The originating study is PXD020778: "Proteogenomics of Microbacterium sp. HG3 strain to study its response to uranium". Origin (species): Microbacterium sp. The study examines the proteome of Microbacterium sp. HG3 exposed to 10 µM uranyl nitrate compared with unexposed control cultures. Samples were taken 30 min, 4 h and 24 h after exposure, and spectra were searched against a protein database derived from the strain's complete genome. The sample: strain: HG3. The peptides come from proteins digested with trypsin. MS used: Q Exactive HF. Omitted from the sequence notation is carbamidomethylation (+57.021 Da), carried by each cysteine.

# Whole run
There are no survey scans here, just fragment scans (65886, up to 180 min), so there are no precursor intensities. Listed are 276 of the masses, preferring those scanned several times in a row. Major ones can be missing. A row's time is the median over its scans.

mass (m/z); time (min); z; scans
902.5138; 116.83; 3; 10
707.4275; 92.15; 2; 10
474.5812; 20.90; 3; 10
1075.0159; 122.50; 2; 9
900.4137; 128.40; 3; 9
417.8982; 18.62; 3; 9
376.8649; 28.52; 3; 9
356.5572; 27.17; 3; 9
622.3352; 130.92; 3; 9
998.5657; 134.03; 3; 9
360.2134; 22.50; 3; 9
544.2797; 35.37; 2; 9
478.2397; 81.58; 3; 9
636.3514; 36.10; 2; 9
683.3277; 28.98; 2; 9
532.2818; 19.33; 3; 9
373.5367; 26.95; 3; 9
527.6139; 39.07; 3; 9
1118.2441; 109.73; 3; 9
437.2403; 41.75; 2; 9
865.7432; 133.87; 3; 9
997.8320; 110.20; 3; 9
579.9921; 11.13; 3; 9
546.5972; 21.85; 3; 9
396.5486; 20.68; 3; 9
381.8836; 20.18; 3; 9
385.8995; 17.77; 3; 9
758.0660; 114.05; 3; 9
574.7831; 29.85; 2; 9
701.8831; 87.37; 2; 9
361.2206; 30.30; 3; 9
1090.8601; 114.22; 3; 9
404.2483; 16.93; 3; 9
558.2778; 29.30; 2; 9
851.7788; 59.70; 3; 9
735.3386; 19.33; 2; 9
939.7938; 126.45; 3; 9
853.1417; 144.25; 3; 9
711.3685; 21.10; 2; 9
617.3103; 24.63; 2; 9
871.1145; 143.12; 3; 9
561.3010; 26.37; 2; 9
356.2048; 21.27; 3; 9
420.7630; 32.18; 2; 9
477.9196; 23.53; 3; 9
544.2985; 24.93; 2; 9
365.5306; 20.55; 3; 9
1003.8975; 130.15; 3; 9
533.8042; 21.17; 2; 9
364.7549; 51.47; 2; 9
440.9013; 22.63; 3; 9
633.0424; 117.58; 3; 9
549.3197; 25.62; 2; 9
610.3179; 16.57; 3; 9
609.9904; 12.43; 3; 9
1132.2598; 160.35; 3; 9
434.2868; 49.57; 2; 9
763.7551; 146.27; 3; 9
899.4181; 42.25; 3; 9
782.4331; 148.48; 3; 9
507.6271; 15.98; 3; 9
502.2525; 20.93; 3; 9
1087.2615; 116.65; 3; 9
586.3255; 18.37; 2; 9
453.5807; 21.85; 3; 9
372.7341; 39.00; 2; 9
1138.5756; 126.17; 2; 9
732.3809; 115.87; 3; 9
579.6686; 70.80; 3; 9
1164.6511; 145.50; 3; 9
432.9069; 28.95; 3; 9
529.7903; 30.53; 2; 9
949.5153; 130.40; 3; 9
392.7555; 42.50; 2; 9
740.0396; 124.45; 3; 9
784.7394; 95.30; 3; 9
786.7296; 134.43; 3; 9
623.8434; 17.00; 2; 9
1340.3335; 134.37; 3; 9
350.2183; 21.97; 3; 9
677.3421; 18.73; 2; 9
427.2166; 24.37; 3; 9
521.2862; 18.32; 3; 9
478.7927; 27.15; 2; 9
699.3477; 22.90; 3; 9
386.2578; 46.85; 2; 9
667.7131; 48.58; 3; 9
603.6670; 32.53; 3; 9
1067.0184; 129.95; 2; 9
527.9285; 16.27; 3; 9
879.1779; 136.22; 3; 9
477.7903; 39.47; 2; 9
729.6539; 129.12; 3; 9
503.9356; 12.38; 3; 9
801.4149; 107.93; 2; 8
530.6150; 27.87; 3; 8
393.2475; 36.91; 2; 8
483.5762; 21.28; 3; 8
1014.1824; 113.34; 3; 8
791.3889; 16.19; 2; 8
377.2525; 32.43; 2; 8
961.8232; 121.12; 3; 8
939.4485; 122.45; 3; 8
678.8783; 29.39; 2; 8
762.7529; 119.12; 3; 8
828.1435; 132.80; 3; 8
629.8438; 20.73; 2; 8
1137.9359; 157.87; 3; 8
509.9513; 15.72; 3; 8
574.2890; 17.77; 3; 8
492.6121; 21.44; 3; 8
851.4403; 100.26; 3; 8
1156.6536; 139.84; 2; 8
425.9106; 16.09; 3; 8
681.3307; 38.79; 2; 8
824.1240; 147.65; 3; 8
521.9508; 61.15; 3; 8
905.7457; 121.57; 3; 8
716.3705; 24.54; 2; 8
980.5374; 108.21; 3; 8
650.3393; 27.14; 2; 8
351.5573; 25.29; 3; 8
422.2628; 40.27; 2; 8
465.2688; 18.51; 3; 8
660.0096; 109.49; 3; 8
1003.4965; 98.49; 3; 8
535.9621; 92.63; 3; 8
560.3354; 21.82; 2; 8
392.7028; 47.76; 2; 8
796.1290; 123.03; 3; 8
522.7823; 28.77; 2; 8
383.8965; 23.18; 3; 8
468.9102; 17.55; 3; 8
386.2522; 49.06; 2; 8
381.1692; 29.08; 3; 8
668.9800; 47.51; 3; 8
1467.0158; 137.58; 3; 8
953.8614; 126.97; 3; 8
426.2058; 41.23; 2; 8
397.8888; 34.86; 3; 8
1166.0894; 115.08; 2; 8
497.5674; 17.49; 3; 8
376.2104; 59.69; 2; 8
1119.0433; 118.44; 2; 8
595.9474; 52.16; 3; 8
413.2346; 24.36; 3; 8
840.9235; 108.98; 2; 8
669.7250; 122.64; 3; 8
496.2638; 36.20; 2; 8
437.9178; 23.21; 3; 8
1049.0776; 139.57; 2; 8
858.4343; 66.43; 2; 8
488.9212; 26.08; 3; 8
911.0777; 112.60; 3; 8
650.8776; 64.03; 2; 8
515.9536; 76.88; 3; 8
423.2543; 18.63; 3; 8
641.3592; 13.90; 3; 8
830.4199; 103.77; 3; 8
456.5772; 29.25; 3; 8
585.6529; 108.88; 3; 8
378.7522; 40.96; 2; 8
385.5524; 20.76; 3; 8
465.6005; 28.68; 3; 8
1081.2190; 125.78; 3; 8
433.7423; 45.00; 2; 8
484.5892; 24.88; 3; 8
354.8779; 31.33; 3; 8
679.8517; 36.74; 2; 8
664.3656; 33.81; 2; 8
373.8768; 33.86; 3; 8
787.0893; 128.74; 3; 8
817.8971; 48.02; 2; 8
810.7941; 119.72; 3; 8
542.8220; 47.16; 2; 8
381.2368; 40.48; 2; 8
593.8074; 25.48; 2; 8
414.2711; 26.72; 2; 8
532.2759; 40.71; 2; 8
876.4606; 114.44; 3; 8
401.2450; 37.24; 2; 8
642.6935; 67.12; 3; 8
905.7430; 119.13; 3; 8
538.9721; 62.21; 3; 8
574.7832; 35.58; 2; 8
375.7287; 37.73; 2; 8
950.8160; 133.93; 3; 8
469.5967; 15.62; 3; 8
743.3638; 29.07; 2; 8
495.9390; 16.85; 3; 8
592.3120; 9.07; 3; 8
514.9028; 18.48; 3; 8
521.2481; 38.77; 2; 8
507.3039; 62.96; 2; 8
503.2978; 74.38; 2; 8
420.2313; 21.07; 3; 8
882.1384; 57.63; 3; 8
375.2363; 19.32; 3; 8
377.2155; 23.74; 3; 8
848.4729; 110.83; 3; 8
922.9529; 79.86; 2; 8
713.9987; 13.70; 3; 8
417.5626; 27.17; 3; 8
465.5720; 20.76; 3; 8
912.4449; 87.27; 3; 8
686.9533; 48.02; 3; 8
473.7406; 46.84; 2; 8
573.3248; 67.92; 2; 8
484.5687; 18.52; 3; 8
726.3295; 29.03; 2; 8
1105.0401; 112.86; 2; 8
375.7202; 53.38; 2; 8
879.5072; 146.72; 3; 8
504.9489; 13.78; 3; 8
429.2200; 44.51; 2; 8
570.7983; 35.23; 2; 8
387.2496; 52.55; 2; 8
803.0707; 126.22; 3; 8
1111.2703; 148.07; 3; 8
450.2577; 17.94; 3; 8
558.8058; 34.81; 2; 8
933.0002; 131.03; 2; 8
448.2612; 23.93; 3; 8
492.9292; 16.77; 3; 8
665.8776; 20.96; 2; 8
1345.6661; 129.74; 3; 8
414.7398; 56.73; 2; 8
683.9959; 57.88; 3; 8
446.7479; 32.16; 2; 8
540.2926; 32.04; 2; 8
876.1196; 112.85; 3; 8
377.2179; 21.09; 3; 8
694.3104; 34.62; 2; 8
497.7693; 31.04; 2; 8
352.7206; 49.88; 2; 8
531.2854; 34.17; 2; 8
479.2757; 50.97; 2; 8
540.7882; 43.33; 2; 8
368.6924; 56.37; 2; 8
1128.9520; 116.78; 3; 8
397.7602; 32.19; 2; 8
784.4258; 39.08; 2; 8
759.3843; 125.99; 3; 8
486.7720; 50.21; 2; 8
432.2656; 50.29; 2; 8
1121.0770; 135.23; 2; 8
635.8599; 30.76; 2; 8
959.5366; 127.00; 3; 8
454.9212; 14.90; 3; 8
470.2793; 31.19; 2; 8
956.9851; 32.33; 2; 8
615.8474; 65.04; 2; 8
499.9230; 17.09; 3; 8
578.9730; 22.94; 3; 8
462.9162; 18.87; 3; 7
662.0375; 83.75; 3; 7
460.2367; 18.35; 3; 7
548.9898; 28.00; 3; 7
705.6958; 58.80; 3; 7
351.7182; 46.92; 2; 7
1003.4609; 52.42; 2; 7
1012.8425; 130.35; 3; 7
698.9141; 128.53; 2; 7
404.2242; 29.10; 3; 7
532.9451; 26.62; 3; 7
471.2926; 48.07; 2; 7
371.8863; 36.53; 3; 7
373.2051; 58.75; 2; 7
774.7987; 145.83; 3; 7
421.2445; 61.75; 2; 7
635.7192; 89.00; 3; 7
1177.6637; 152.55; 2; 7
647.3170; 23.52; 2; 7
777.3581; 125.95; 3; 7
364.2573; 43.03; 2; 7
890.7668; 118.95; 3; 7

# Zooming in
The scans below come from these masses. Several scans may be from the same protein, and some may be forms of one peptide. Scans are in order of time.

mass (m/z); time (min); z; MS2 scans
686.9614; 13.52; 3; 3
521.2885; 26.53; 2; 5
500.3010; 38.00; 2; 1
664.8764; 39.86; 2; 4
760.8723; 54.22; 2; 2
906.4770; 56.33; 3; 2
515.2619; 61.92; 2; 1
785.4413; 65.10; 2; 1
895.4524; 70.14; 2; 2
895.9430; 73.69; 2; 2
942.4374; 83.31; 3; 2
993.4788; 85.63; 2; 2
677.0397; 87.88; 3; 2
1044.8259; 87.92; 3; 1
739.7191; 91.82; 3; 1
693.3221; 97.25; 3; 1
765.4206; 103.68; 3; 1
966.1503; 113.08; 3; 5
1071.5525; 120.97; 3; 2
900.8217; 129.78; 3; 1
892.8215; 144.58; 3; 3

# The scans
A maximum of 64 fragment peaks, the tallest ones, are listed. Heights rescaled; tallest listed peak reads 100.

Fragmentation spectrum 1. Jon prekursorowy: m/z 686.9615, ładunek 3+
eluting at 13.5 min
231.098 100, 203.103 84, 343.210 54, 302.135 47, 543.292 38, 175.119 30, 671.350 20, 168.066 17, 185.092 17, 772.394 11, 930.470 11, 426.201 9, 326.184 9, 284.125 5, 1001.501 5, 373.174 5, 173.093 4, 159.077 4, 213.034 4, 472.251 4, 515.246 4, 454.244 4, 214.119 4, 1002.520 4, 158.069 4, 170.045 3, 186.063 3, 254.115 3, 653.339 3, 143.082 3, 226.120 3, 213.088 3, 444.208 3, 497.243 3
Labelled peaks: no assignments
Best hit: no peptide assigned

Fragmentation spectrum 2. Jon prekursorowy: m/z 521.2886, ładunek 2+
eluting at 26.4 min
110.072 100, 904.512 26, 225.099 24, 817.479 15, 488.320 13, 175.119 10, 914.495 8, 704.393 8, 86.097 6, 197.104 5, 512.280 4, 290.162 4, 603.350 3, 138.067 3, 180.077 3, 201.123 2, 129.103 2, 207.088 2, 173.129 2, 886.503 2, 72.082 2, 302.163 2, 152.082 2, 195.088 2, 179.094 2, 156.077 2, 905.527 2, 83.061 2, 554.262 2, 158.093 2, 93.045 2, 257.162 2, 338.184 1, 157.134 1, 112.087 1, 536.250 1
Labelled peaks:
* 110.072 = immonium H
* 904.512 = y8
* 225.099 = b2
* 817.479 = y7
* 488.320 = y4
* 175.119 = y1
* 704.393 = y6
* 86.097 = immonium L/I
* 197.104 = a2
* 512.280 = p-H2O²⁺
* 603.350 = y5
* 201.123 = int(SL)
* 207.088 = b2-H2O
* 173.129 = int(SL-CO)
* 886.503 = y8-H2O
* 72.082 = immonium V
* 554.262 = b5
* 158.093 = y1-NH3
* 257.162 = y2-NH3
* 338.184 = b3
* 112.087 = immonium R-NH3
* 536.250 = b5-H2O
Best hit: HSLTDLTVR
Estimated probability: 0.99

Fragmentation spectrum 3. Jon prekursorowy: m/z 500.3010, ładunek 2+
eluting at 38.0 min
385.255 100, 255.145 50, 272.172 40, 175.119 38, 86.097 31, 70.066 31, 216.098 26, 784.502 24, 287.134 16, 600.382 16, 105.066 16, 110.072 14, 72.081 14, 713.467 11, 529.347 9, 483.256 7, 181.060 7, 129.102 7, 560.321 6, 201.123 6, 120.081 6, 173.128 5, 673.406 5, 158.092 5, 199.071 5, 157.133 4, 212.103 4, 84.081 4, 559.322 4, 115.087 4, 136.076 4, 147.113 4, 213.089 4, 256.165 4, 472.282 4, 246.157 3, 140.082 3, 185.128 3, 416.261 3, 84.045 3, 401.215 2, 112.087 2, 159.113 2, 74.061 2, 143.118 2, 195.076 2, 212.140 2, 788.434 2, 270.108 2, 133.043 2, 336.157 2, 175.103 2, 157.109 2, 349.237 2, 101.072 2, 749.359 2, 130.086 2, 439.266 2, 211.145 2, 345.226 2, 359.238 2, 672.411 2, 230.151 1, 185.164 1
Labelled peaks:
* 175.119 = y1
* 86.097 = immonium L/I
* 216.098 = b2
* 784.502 = y8
* 287.134 = b3
* 600.382 = y6
* 72.081 = immonium V
* 713.467 = y7
* 529.347 = y5
* 158.092 = y1-NH3
* 199.071 = b2-NH3
* 256.165 = int(ALA)
* 416.261 = y4
* 84.045 = immonium Q-NH3
* 112.087 = immonium R-NH3
* 270.108 = b3-NH3
* 157.109 = y1-H2O
* 101.072 = immonium Q
* 345.226 = y3
Best hit: SQALALAAVR
Estimated probability: 0.99

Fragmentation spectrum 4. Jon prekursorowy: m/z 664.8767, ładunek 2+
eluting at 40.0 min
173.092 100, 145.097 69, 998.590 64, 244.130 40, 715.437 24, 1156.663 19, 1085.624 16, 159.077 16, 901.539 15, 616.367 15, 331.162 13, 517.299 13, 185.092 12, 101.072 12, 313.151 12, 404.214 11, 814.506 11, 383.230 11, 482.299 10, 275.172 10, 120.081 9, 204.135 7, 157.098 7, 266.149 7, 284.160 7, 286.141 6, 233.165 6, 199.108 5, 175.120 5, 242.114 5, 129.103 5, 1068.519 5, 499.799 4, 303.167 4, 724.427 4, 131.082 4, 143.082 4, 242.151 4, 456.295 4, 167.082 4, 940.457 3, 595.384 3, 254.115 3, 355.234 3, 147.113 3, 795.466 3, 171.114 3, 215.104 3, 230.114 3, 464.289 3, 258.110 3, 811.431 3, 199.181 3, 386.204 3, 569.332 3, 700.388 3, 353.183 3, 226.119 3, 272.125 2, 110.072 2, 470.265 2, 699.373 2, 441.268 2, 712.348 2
Labelled peaks:
* 173.092 = b2
* 145.097 = a2
* 998.590 = y10
* 244.130 = b3
* 715.437 = y7
* 1156.663 = y12
* 1085.624 = y11
* 159.077 = int(AS)
* 901.539 = y9
* 616.367 = y6
* 331.162 = b4
* 517.299 = y5
* 185.092 = int(SP)
* 313.151 = b4-H2O
* 404.214 = y4
* 814.506 = y8
* 383.230 = int(PSVV)
* 482.299 = int(PSVVV)
* 275.172 = y3
* 204.135 = y2
* 157.098 = int(SP-CO)
* 266.149 = int(PSV-H2O)
* 284.160 = int(PSV)
* 129.103 = y1-H2O
* 499.799 = y10²⁺
* 303.167 = a4
* 131.082 = int(AS-CO)
* 143.082 = int(AA)
* 167.082 = int(SP-H2O)
* 595.384 = int(PSVVVI)
* 254.115 = int(SPS-H2O)
* 147.113 = y1
* 230.114 = int(AAS)
* 258.110 = int(EAG)
* 386.204 = y4-H2O
* 226.119 = b3-H2O
* 272.125 = int(SPS)
Best hit: TAASPSVVVIEAGK
Estimated probability: 0.99

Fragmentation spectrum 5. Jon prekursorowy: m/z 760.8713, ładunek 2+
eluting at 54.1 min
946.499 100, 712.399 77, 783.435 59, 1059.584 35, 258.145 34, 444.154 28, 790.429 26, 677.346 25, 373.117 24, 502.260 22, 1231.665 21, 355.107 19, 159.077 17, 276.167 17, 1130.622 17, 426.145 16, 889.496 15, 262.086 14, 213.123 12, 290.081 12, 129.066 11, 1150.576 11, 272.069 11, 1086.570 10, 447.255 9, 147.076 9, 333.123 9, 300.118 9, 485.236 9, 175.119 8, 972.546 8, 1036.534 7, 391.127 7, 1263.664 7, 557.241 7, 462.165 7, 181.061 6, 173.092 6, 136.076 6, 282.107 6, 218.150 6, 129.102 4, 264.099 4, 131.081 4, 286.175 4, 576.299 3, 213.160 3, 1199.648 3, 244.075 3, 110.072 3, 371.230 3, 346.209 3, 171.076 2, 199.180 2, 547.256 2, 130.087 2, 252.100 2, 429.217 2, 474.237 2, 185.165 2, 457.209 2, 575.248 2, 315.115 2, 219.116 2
Labelled peaks:
* 946.499 = y8
* 712.399 = y6
* 783.435 = y7
* 1059.584 = y9
* 444.154 = b4-H2O
* 373.117 = b3-H2O
* 502.260 = y4
* 1231.665 = y11
* 276.167 = y2
* 1130.622 = y10
* 262.086 = a2
* 290.081 = b2
* 272.069 = b2-H2O
* 333.123 = int(CTA)
* 485.236 = y4-NH3
* 175.119 = y1
* 391.127 = b3
* 557.241 = b5-H2O
* 462.165 = b4
* 173.092 = int(TA)
* 136.076 = immonium Y
* 286.175 = int(TAL)
* 547.256 = a5
* 575.248 = b5
* 315.115 = int(CTA-H2O)
Best hit: ECTALYAPLPETR
Estimated probability: 0.99
Probable co-eluting peptide: SAVLNM[Oxidation]VITETGAAK (2+, m/z 760.90): b2 159.077, y2 218.150, b3 258.145, y4 346.209, b4 371.230, y5 447.255, y6 576.299, y7 677.346, y8 790.429, y9 889.496, y10 1036.534, y11 1150.576, y12 1263.664

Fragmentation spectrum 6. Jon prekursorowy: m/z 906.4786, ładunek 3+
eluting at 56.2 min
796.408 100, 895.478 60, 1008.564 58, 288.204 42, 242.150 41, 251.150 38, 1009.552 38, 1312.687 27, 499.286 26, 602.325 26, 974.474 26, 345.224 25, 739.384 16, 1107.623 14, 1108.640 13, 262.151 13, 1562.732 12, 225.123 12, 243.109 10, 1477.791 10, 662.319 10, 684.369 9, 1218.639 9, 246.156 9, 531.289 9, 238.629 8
Labelled peaks:
* 796.408 = y8
* 895.478 = y9
* 1008.564 = y10
* 242.150 = b2
* 499.286 = b4
* 602.325 = y6
* 345.224 = y3
* 739.384 = y7
* 1107.623 = y11
* 225.123 = b2-NH3
* 243.109 = int(NQ)
* 1477.791 = y14
* 684.369 = b6
* 246.156 = y2
* 531.289 = y5
Best hit: LQKEANQLWENQQVLVGHAADVAR
Estimated probability: 0.99

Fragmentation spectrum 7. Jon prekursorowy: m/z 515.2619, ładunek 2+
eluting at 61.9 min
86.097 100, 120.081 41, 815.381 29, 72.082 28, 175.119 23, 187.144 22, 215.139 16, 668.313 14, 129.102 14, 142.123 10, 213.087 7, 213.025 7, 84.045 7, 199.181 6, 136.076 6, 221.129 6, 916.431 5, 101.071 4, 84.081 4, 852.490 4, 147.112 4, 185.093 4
Labelled peaks:
* 86.097 = immonium L/I
* 120.081 = immonium F
* 815.381 = y6
* 175.119 = y1
* 187.144 = a2
* 215.139 = b2
* 668.313 = y5
* 136.076 = immonium Y
* 916.431 = y7
Best hit: ITFSGYWR
Estimated probability: 0.99

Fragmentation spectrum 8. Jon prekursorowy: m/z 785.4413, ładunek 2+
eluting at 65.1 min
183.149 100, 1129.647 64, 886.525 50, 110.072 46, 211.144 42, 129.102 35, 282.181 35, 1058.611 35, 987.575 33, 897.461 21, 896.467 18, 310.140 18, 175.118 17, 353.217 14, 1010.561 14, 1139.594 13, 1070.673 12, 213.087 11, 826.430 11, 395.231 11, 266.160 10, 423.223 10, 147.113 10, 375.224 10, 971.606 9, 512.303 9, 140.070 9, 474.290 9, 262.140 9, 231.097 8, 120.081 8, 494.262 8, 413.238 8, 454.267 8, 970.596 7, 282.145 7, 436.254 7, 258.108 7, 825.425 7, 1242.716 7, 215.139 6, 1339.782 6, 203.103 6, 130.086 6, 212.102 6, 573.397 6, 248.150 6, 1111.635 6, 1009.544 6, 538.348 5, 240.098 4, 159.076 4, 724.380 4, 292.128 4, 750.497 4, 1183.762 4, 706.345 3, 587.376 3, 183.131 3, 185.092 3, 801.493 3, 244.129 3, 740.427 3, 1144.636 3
Labelled peaks:
* 1129.647 = y11
* 886.525 = y8
* 129.102 = y1-H2O
* 282.181 = int(PIA)
* 1058.611 = y10
* 987.575 = y9
* 310.140 = b3-H2O
* 353.217 = int(PIAA)
* 213.087 = b2-H2O
* 423.223 = b4-H2O
* 147.113 = y1
* 375.224 = y3
* 474.290 = y4
* 262.140 = y2
* 231.097 = b2
* 494.262 = b5-H2O
* 413.238 = int(PTTL)
* 454.267 = int(PIAAT)
* 1339.782 = y13
* 203.103 = a2
* 130.086 = y1-NH3
* 1111.635 = y11-H2O
* 587.376 = y5
* 244.129 = y2-H2O
Best hit: ETPIAATPTTLVLDK
Estimated probability: 0.50
Other candidates: ETPIAATPTTLVIDK (confidence 0.50)
The I/L forms fit the peaks equally well.
Probable co-eluting peptide: GSGTQEIATTMAFVR (2+, m/z 784.89): y1 175.118, y6 724.380, y7 825.425, y8 896.467, y9 1009.544

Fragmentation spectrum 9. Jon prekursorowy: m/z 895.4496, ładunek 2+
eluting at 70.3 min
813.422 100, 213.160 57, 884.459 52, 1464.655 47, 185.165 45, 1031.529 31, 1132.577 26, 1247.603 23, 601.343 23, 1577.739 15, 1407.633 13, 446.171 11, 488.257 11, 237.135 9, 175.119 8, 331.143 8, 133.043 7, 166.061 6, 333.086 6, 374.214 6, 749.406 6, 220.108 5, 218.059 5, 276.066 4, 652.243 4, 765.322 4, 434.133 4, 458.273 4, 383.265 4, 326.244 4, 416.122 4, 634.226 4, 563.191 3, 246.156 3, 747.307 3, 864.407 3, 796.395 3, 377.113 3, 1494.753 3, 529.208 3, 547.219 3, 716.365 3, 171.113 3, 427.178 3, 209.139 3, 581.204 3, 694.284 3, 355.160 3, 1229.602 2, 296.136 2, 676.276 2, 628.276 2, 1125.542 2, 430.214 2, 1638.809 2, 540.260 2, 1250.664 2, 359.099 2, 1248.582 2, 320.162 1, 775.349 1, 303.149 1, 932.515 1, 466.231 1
Labelled peaks:
* 813.422 = y8
* 213.160 = b2
* 884.459 = y9
* 1464.655 = y14
* 185.165 = a2
* 1031.529 = y10
* 1132.577 = y11
* 1247.603 = y12
* 601.343 = y6
* 1577.739 = y15
* 1407.633 = y13
* 446.171 = int(IGCD)
* 488.257 = y5
* 175.119 = y1
* 331.143 = int(IGC)
* 133.043 = immonium C(cam)
* 333.086 = int(GCD)
* 374.214 = y4
* 218.059 = int(GC)
* 276.066 = int(CD)
* 434.133 = int(GCDT)
* 383.265 = b4
* 326.244 = b3
* 246.156 = y2
* 796.395 = y8-NH3
* 377.113 = int(CDT)
* 716.365 = y7
* 171.113 = int(IG)
* 1229.602 = y12-H2O
* 430.214 = int(VIGC)
* 359.099 = int(CDT-H2O)
* 320.162 = int(TFA)
Best hit: IVIGCDTFAPDINGAAR
Estimated probability: 0.99
Probable co-eluting peptide: VHPGTIDVLIGSPSAINFDGPHPSVR (3+, m/z 894.80): b2 237.135, y4 458.273, y7 749.406, b9 932.515, y10 1125.542

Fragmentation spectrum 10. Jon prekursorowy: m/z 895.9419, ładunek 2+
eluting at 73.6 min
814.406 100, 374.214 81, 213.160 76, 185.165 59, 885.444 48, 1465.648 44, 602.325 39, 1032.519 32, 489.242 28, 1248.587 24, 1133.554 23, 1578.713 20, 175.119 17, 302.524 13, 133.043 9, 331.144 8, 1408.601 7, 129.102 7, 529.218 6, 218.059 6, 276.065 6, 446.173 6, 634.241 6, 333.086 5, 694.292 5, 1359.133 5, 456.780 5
Relative to scan 9, the neutral mass is about 0.98 Da heavier. Shared peaks include scan 9's b2, y1 and y4. Shifted by that mass: that scan's y5 to 489.242, y6 to 602.325, y8 to 814.406, y9 to 885.444, y10 to 1032.519.
Labelled peaks:
* 814.406 = y8
* 374.214 = y4
* 213.160 = b2
* 185.165 = a2
* 885.444 = y9
* 1465.648 = y14
* 602.325 = y6
* 1032.519 = y10
* 489.242 = y5
* 1248.587 = y12
* 1133.554 = y11
* 1578.713 = y15
* 175.119 = y1
* 133.043 = immonium C(cam)
* 331.144 = int(IGC)
* 1408.601 = y13
* 218.059 = int(GC)
* 276.065 = int(CD)
* 446.173 = int(IGCD)
* 333.086 = int(GCD)
Best hit: IVIGCDTFAPDIN[Deamidated]GAAR
Estimated probability: 0.99

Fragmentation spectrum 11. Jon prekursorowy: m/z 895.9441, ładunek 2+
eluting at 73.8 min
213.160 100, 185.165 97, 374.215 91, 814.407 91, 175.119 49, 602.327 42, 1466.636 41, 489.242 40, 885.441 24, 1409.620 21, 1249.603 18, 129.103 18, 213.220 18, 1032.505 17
The same precursor as scan 10 and at about the same time. The peaks in common include that scan's b2, y1, y4, y5, y6, y8, y9 and y10.
Labelled peaks:
* 213.160 = b2
* 185.165 = a2
* 374.215 = y4
* 814.407 = y8
* 175.119 = y1
* 602.327 = y6
* 489.242 = y5
* 885.441 = y9
* 1032.505 = y10
Best hit: IVIGCDTFAPDIN[Deamidated]GAAR
Estimated probability: 0.99

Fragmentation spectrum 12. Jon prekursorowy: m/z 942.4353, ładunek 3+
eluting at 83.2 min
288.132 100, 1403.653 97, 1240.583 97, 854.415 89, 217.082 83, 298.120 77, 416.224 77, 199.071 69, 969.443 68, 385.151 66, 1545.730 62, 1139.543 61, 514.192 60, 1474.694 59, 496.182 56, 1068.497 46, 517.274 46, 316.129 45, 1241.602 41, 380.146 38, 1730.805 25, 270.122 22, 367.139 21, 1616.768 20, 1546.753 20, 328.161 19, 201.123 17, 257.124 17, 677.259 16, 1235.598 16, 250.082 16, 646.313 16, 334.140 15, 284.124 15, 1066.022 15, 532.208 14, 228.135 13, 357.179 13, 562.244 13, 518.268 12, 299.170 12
Labelled peaks:
* 288.132 = a2
* 1403.653 = y13
* 1240.583 = y12
* 854.415 = y8
* 217.082 = int(SE)
* 298.120 = b2-H2O
* 416.224 = y4
* 199.071 = int(SE-H2O)
* 969.443 = y9
* 385.151 = b3-H2O
* 1545.730 = y15
* 1139.543 = y11
* 514.192 = b4-H2O
* 1474.694 = y14
* 1068.497 = y10
* 517.274 = y5
* 316.129 = b2
* 380.146 = int(SEY)
* 1730.805 = y17
* 1616.768 = y16
* 328.161 = int(NAAA)
* 201.123 = int(TV)
* 257.124 = int(NAA)
* 677.259 = b5-H2O
* 646.313 = y6
* 1066.022 = y21²⁺
* 532.208 = b4
* 228.135 = int(IN)
* 299.170 = int(INA)
Best hit: EWSEYSTVINAAAYTAVDHAETPSGR
Estimated probability: 0.99

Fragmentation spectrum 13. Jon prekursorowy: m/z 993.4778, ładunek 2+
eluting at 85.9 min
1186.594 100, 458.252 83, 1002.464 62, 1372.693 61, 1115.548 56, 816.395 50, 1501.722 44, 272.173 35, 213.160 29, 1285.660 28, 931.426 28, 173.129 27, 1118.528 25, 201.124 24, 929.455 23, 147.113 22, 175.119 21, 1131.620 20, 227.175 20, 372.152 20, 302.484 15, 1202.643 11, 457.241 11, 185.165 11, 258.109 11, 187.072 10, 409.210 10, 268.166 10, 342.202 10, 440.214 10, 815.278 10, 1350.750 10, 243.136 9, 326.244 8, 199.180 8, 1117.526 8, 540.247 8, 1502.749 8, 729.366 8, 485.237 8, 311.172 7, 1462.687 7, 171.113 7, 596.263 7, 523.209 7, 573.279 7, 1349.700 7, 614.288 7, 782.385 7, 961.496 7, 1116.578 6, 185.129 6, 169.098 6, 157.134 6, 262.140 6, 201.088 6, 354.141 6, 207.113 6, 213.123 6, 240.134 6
Labelled peaks:
* 1186.594 = y11
* 458.252 = y3
* 1002.464 = y9
* 1372.693 = y13
* 1115.548 = y10
* 816.395 = y7
* 1501.722 = y14
* 272.173 = y2
* 1285.660 = y12
* 931.426 = y8
* 175.119 = y1
* 372.152 = b5
* 457.241 = a6
* 258.109 = int(GEA)
* 187.072 = int(GE)
* 243.136 = int(LE)
* 729.366 = y6
* 485.237 = b6
* 171.113 = int(VA)
* 596.263 = b7-H2O
* 573.279 = y4
* 614.288 = b7
* 185.129 = int(AL)
* 157.134 = int(AL-CO)
* 201.088 = int(EA)
* 354.141 = b5-H2O
Best hit: GGGEALESVALADSGVDWPR
Estimated probability: 0.99

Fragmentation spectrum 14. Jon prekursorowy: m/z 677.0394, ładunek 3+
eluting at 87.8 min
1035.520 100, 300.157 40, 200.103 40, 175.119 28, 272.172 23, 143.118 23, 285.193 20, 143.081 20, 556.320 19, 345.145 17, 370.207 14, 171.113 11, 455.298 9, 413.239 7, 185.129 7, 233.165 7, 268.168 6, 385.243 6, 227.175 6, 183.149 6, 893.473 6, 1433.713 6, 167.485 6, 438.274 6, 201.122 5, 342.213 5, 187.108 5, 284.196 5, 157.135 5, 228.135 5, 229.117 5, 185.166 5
Labelled peaks:
* 1035.520 = y10
* 300.157 = int(LAD)
* 200.103 = b3
* 175.119 = y1
* 272.172 = y2
* 143.118 = int(GL-CO)
* 143.081 = b2
* 556.320 = y6
* 370.207 = b5
* 171.113 = int(GL)
* 413.239 = int(ILAD)
* 185.129 = int(LA)
* 227.175 = int(IL)
* 1433.713 = y14
* 201.122 = int(DI-CO)
* 342.213 = a5
* 284.196 = int(LGI)
* 157.135 = int(LA-CO)
* 228.135 = int(GLG)
* 229.117 = int(DI)
Best hit: AAGLGILADIVPNHMGVGAPR
Estimated probability: 0.90

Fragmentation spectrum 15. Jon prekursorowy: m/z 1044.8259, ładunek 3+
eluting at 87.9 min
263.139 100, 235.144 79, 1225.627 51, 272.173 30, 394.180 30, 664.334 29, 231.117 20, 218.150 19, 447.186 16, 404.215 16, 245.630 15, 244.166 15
Labelled peaks:
* 263.139 = b2
* 235.144 = a2
* 394.180 = b3
* 664.334 = y6
* 231.117 = int(VM)
* 218.150 = y2
* 447.186 = int(PYAD)
* 404.215 = y4
Best hit: YVMVSWLGSTADHGVPRDDSFFPYADAK selected as M+1
Estimated probability: 0.60

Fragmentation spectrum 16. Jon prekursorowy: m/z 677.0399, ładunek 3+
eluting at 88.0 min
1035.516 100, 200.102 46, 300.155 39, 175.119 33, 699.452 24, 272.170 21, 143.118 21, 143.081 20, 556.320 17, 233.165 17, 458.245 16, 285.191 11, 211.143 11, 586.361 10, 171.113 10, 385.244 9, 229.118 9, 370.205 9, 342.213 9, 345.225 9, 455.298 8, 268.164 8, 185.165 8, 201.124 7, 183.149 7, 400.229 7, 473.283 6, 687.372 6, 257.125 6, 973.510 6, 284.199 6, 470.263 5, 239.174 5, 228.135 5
The same precursor as scan 14 and at about the same time. The peaks in common include scan 14's b2, b3, b5, y1, y2, y6 and y10.
Labelled peaks:
* 1035.516 = y10
* 200.102 = b3
* 300.155 = int(LAD)
* 175.119 = y1
* 272.170 = y2
* 143.118 = int(GL-CO)
* 143.081 = b2
* 556.320 = y6
* 171.113 = int(GL)
* 229.118 = int(DI)
* 370.205 = b5
* 342.213 = a5
* 201.124 = int(DI-CO)
* 400.229 = y4
* 284.199 = int(LGI)
* 228.135 = int(GLG)
Best hit: AAGLGILADIVPNHMGVGAPR
Estimated probability: 0.90

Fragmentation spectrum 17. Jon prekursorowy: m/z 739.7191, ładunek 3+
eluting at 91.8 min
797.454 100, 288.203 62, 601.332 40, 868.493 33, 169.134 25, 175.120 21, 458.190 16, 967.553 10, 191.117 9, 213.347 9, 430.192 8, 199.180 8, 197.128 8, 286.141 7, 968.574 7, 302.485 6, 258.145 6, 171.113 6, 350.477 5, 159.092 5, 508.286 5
Labelled peaks:
* 797.454 = y7
* 288.203 = y2
* 601.332 = y5
* 868.493 = y8
* 169.134 = int(PV-CO)
* 175.120 = y1
* 458.190 = b5
* 967.553 = y9
* 430.192 = a5
* 197.128 = int(PV)
* 286.141 = int(DGL)
* 258.145 = int(VSA)
* 171.113 = int(GL)
Best hit: GDDGLVSAVTYTAVAPVPTDLR
Estimated probability: 0.90

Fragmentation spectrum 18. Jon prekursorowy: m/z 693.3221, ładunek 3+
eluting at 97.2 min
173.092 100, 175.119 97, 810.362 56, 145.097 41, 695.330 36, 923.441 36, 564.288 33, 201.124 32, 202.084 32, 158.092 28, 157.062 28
Labelled peaks:
* 175.119 = y1
* 810.362 = y6
* 695.330 = y5
* 923.441 = y7
* 564.288 = y4
* 202.084 = b2
* 158.092 = y1-NH3
Best hit: SNGDNDYKFLLDMFNQR selected as M+1
Estimated probability: 0.90

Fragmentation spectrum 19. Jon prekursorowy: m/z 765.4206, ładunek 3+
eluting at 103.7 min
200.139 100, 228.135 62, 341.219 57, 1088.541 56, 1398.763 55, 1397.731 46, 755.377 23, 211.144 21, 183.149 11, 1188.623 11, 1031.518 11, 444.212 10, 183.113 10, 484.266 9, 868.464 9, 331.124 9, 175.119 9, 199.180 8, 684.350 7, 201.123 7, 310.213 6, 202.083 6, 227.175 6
Labelled peaks:
* 200.139 = a2
* 228.135 = b2
* 341.219 = b3
* 1088.541 = y10
* 1397.731 = y13
* 755.377 = y7
* 211.144 = int(LP)
* 183.149 = int(LP-CO)
* 1031.518 = y9
* 444.212 = int(IESN)
* 484.266 = y4
* 868.464 = y8
* 331.124 = int(ESN)
* 175.119 = y1
* 199.180 = int(LL-CO)
* 684.350 = y6
* 310.213 = int(PLV)
* 202.083 = int(SN)
* 227.175 = int(LL)
Best hit: NLLIESNLPLVGYLAAETHAR
Estimated probability: 0.99

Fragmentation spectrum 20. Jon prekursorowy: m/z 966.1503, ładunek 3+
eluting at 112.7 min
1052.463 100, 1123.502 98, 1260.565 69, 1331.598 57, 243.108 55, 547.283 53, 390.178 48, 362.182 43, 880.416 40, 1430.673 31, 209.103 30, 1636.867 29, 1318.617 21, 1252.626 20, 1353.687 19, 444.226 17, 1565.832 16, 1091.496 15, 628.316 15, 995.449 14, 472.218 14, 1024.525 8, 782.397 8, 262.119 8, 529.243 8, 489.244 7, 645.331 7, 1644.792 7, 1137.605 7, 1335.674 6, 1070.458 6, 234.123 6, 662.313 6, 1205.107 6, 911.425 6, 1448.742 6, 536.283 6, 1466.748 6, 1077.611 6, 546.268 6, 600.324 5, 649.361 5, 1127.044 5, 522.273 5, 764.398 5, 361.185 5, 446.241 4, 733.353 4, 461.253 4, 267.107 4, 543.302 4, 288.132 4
Labelled peaks:
* 1052.463 = y10
* 1123.502 = y11
* 1260.565 = y12
* 1331.598 = y13
* 243.108 = b3
* 547.283 = y5
* 390.178 = b4
* 362.182 = a4
* 880.416 = y8
* 1430.673 = y14
* 209.103 = int(AH)
* 1636.867 = b16
* 1252.626 = b12
* 1353.687 = b13
* 1565.832 = b15
* 628.316 = b7-NH3
* 995.449 = y9
* 472.218 = b5-NH3
* 1024.525 = b10
* 782.397 = b8
* 262.119 = int(NF)
* 529.243 = b6-NH3
* 489.244 = b5
* 645.331 = b7
* 1644.792 = y16
* 1137.605 = b11
* 1335.674 = b13-H2O
* 234.123 = int(NF-CO)
* 662.313 = y6
* 911.425 = b9
* 1448.742 = b14-H2O
* 1466.748 = b14
* 546.268 = b6
* 764.398 = b8-H2O
* 361.185 = int(NFV)
* 446.241 = y4
* 733.353 = y7
* 461.253 = a5
* 267.107 = int(HE)
Best hit: GANFVGVHELLDTIVAHAGDFADTAAER
Estimated probability: 0.99

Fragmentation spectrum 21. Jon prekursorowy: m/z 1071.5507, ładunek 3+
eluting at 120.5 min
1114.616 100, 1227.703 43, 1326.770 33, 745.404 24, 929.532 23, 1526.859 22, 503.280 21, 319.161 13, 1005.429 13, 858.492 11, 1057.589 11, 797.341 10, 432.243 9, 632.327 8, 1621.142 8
Labelled peaks:
* 1114.616 = y11
* 1227.703 = y12
* 1326.770 = y13
* 745.404 = y7
* 929.532 = y9
* 1526.859 = y15
* 503.280 = y5
* 319.161 = y3
* 1005.429 = b10
* 858.492 = y8
* 1057.589 = y10
* 797.341 = b8
* 432.243 = y4
* 632.327 = y6
Best hit: ASGDTHIDAHHTVEDVSIVLGQAILEALGDK selected as M+1
Estimated probability: 0.90

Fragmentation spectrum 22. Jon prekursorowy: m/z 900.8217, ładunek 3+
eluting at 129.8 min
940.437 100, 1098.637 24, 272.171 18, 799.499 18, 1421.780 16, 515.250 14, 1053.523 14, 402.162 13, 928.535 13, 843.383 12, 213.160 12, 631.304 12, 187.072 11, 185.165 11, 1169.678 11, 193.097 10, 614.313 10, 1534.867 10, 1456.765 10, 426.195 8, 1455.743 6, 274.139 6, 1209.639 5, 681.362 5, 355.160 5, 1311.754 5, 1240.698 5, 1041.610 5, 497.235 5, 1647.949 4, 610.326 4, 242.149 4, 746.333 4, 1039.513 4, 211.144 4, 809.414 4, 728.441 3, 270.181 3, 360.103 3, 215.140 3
Labelled peaks:
* 940.437 = y8
* 272.171 = y2
* 1421.780 = b14
* 1053.523 = y9
* 843.383 = y7
* 213.160 = b2
* 631.304 = y5
* 185.165 = a2
* 1534.867 = b15
* 1647.949 = b16
* 242.149 = int(GAL)
* 746.333 = y6
* 211.144 = int(LP)
Best hit: VLLGDLAFLHDVGALLLPPDETEPR
Estimated probability: 0.90

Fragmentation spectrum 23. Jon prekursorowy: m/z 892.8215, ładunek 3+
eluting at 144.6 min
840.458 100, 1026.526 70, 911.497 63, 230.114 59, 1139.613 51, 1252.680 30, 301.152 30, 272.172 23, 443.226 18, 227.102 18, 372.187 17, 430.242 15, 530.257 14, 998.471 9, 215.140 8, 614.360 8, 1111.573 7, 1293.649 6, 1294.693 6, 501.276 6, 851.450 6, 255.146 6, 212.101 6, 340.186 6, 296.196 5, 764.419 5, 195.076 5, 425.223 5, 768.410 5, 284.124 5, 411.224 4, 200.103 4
Labelled peaks:
* 840.458 = y8
* 1026.526 = y10
* 911.497 = y9
* 230.114 = b2
* 1139.613 = y11
* 1252.680 = y12
* 301.152 = b3
* 272.172 = y2
* 443.226 = b5
* 227.102 = int(PE)
* 372.187 = b4
* 430.242 = y4
* 530.257 = b6
* 998.471 = b10
* 215.140 = int(TL)
* 614.360 = y6
* 1111.573 = b11
* 1293.649 = b13-H2O
* 501.276 = y5
* 255.146 = y2-NH3
* 212.101 = b2-H2O
* 340.186 = int(PEI)
* 284.124 = b3-NH3
* 411.224 = int(APEI)
* 200.103 = int(QA)
Best hit: TQAAASPEIEIVTLLLDAPEIASAPR
Estimated probability: 0.99

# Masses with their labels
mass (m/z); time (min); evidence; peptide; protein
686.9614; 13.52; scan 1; no label; -
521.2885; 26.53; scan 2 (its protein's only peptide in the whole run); HSLTDLTVR; hisB (rests on one peptide)
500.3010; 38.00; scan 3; SQALALAAVR; menD
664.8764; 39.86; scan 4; TAASPSVVVIEAGK; -
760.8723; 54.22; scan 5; ECTALYAPLPETR; Siderophore-interacting protein (A0AAJ5VBW0)
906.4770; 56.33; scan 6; LQKEANQLWENQQVLVGHAADVAR; -
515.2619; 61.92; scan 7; ITFSGYWR; Siderophore-interacting protein (A0AAJ5VBW0)
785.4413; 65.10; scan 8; ETPIAATPTTLVLDK (I or L uncertain); Thiol-disulfide isomerase (A0A4Y4B5P8)
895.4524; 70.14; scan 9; IVIGCDTFAPDINGAAR; -
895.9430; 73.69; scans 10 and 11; IVIGCDTFAPDIN[Deamidated]GAAR; -
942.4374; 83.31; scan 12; EWSEYSTVINAAAYTAVDHAETPSGR; -
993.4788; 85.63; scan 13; GGGEALESVALADSGVDWPR; -
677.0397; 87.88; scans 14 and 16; AAGLGILADIVPNHMGVGAPR; -
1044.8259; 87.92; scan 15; YVMVSWLGSTADHGVPRDDSFFPYADAK selected as M+1 (uncertain); -
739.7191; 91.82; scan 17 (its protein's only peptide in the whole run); GDDGLVSAVTYTAVAPVPTDLR; YcnI family protein (A0AAD3ZZI1) (rests on one peptide)
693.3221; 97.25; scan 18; SNGDNDYKFLLDMFNQR selected as M+1; -
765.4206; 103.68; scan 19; NLLIESNLPLVGYLAAETHAR; -
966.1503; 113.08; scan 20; GANFVGVHELLDTIVAHAGDFADTAAER; -
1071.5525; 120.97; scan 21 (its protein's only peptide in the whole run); ASGDTHIDAHHTVEDVSIVLGQAILEALGDK selected as M+1; hisB (rests on one peptide)
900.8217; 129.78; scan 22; VLLGDLAFLHDVGALLLPPDETEPR; menD
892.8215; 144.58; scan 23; TQAAASPEIEIVTLLLDAPEIASAPR; -

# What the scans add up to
- Scans 2 and 21: 2 peptides of Imidazoleglycerol-phosphate dehydratase HisB (hisB, A0ACD4B9Y8, Microbacterium maritypicum). These scans cover residues 53-92 of its 205 residues.
- Scans 3 and 22: 2 peptides of 2-succinyl-5-enolpyruvyl-6-hydroxy-3-cyclohexene-1-carboxylate synthase (menD, A0AAD4A0A1, Microbacterium maritypicum). These scans cover residues 27-36 and 445-469 of its 549 residues.
- Scans 5 and 7: 2 peptides of Siderophore-interacting protein (PWF71_01620, A0AAJ5VBW0, Microbacterium maritypicum). These scans cover residues 142-154 and 255-262 of its 268 residues.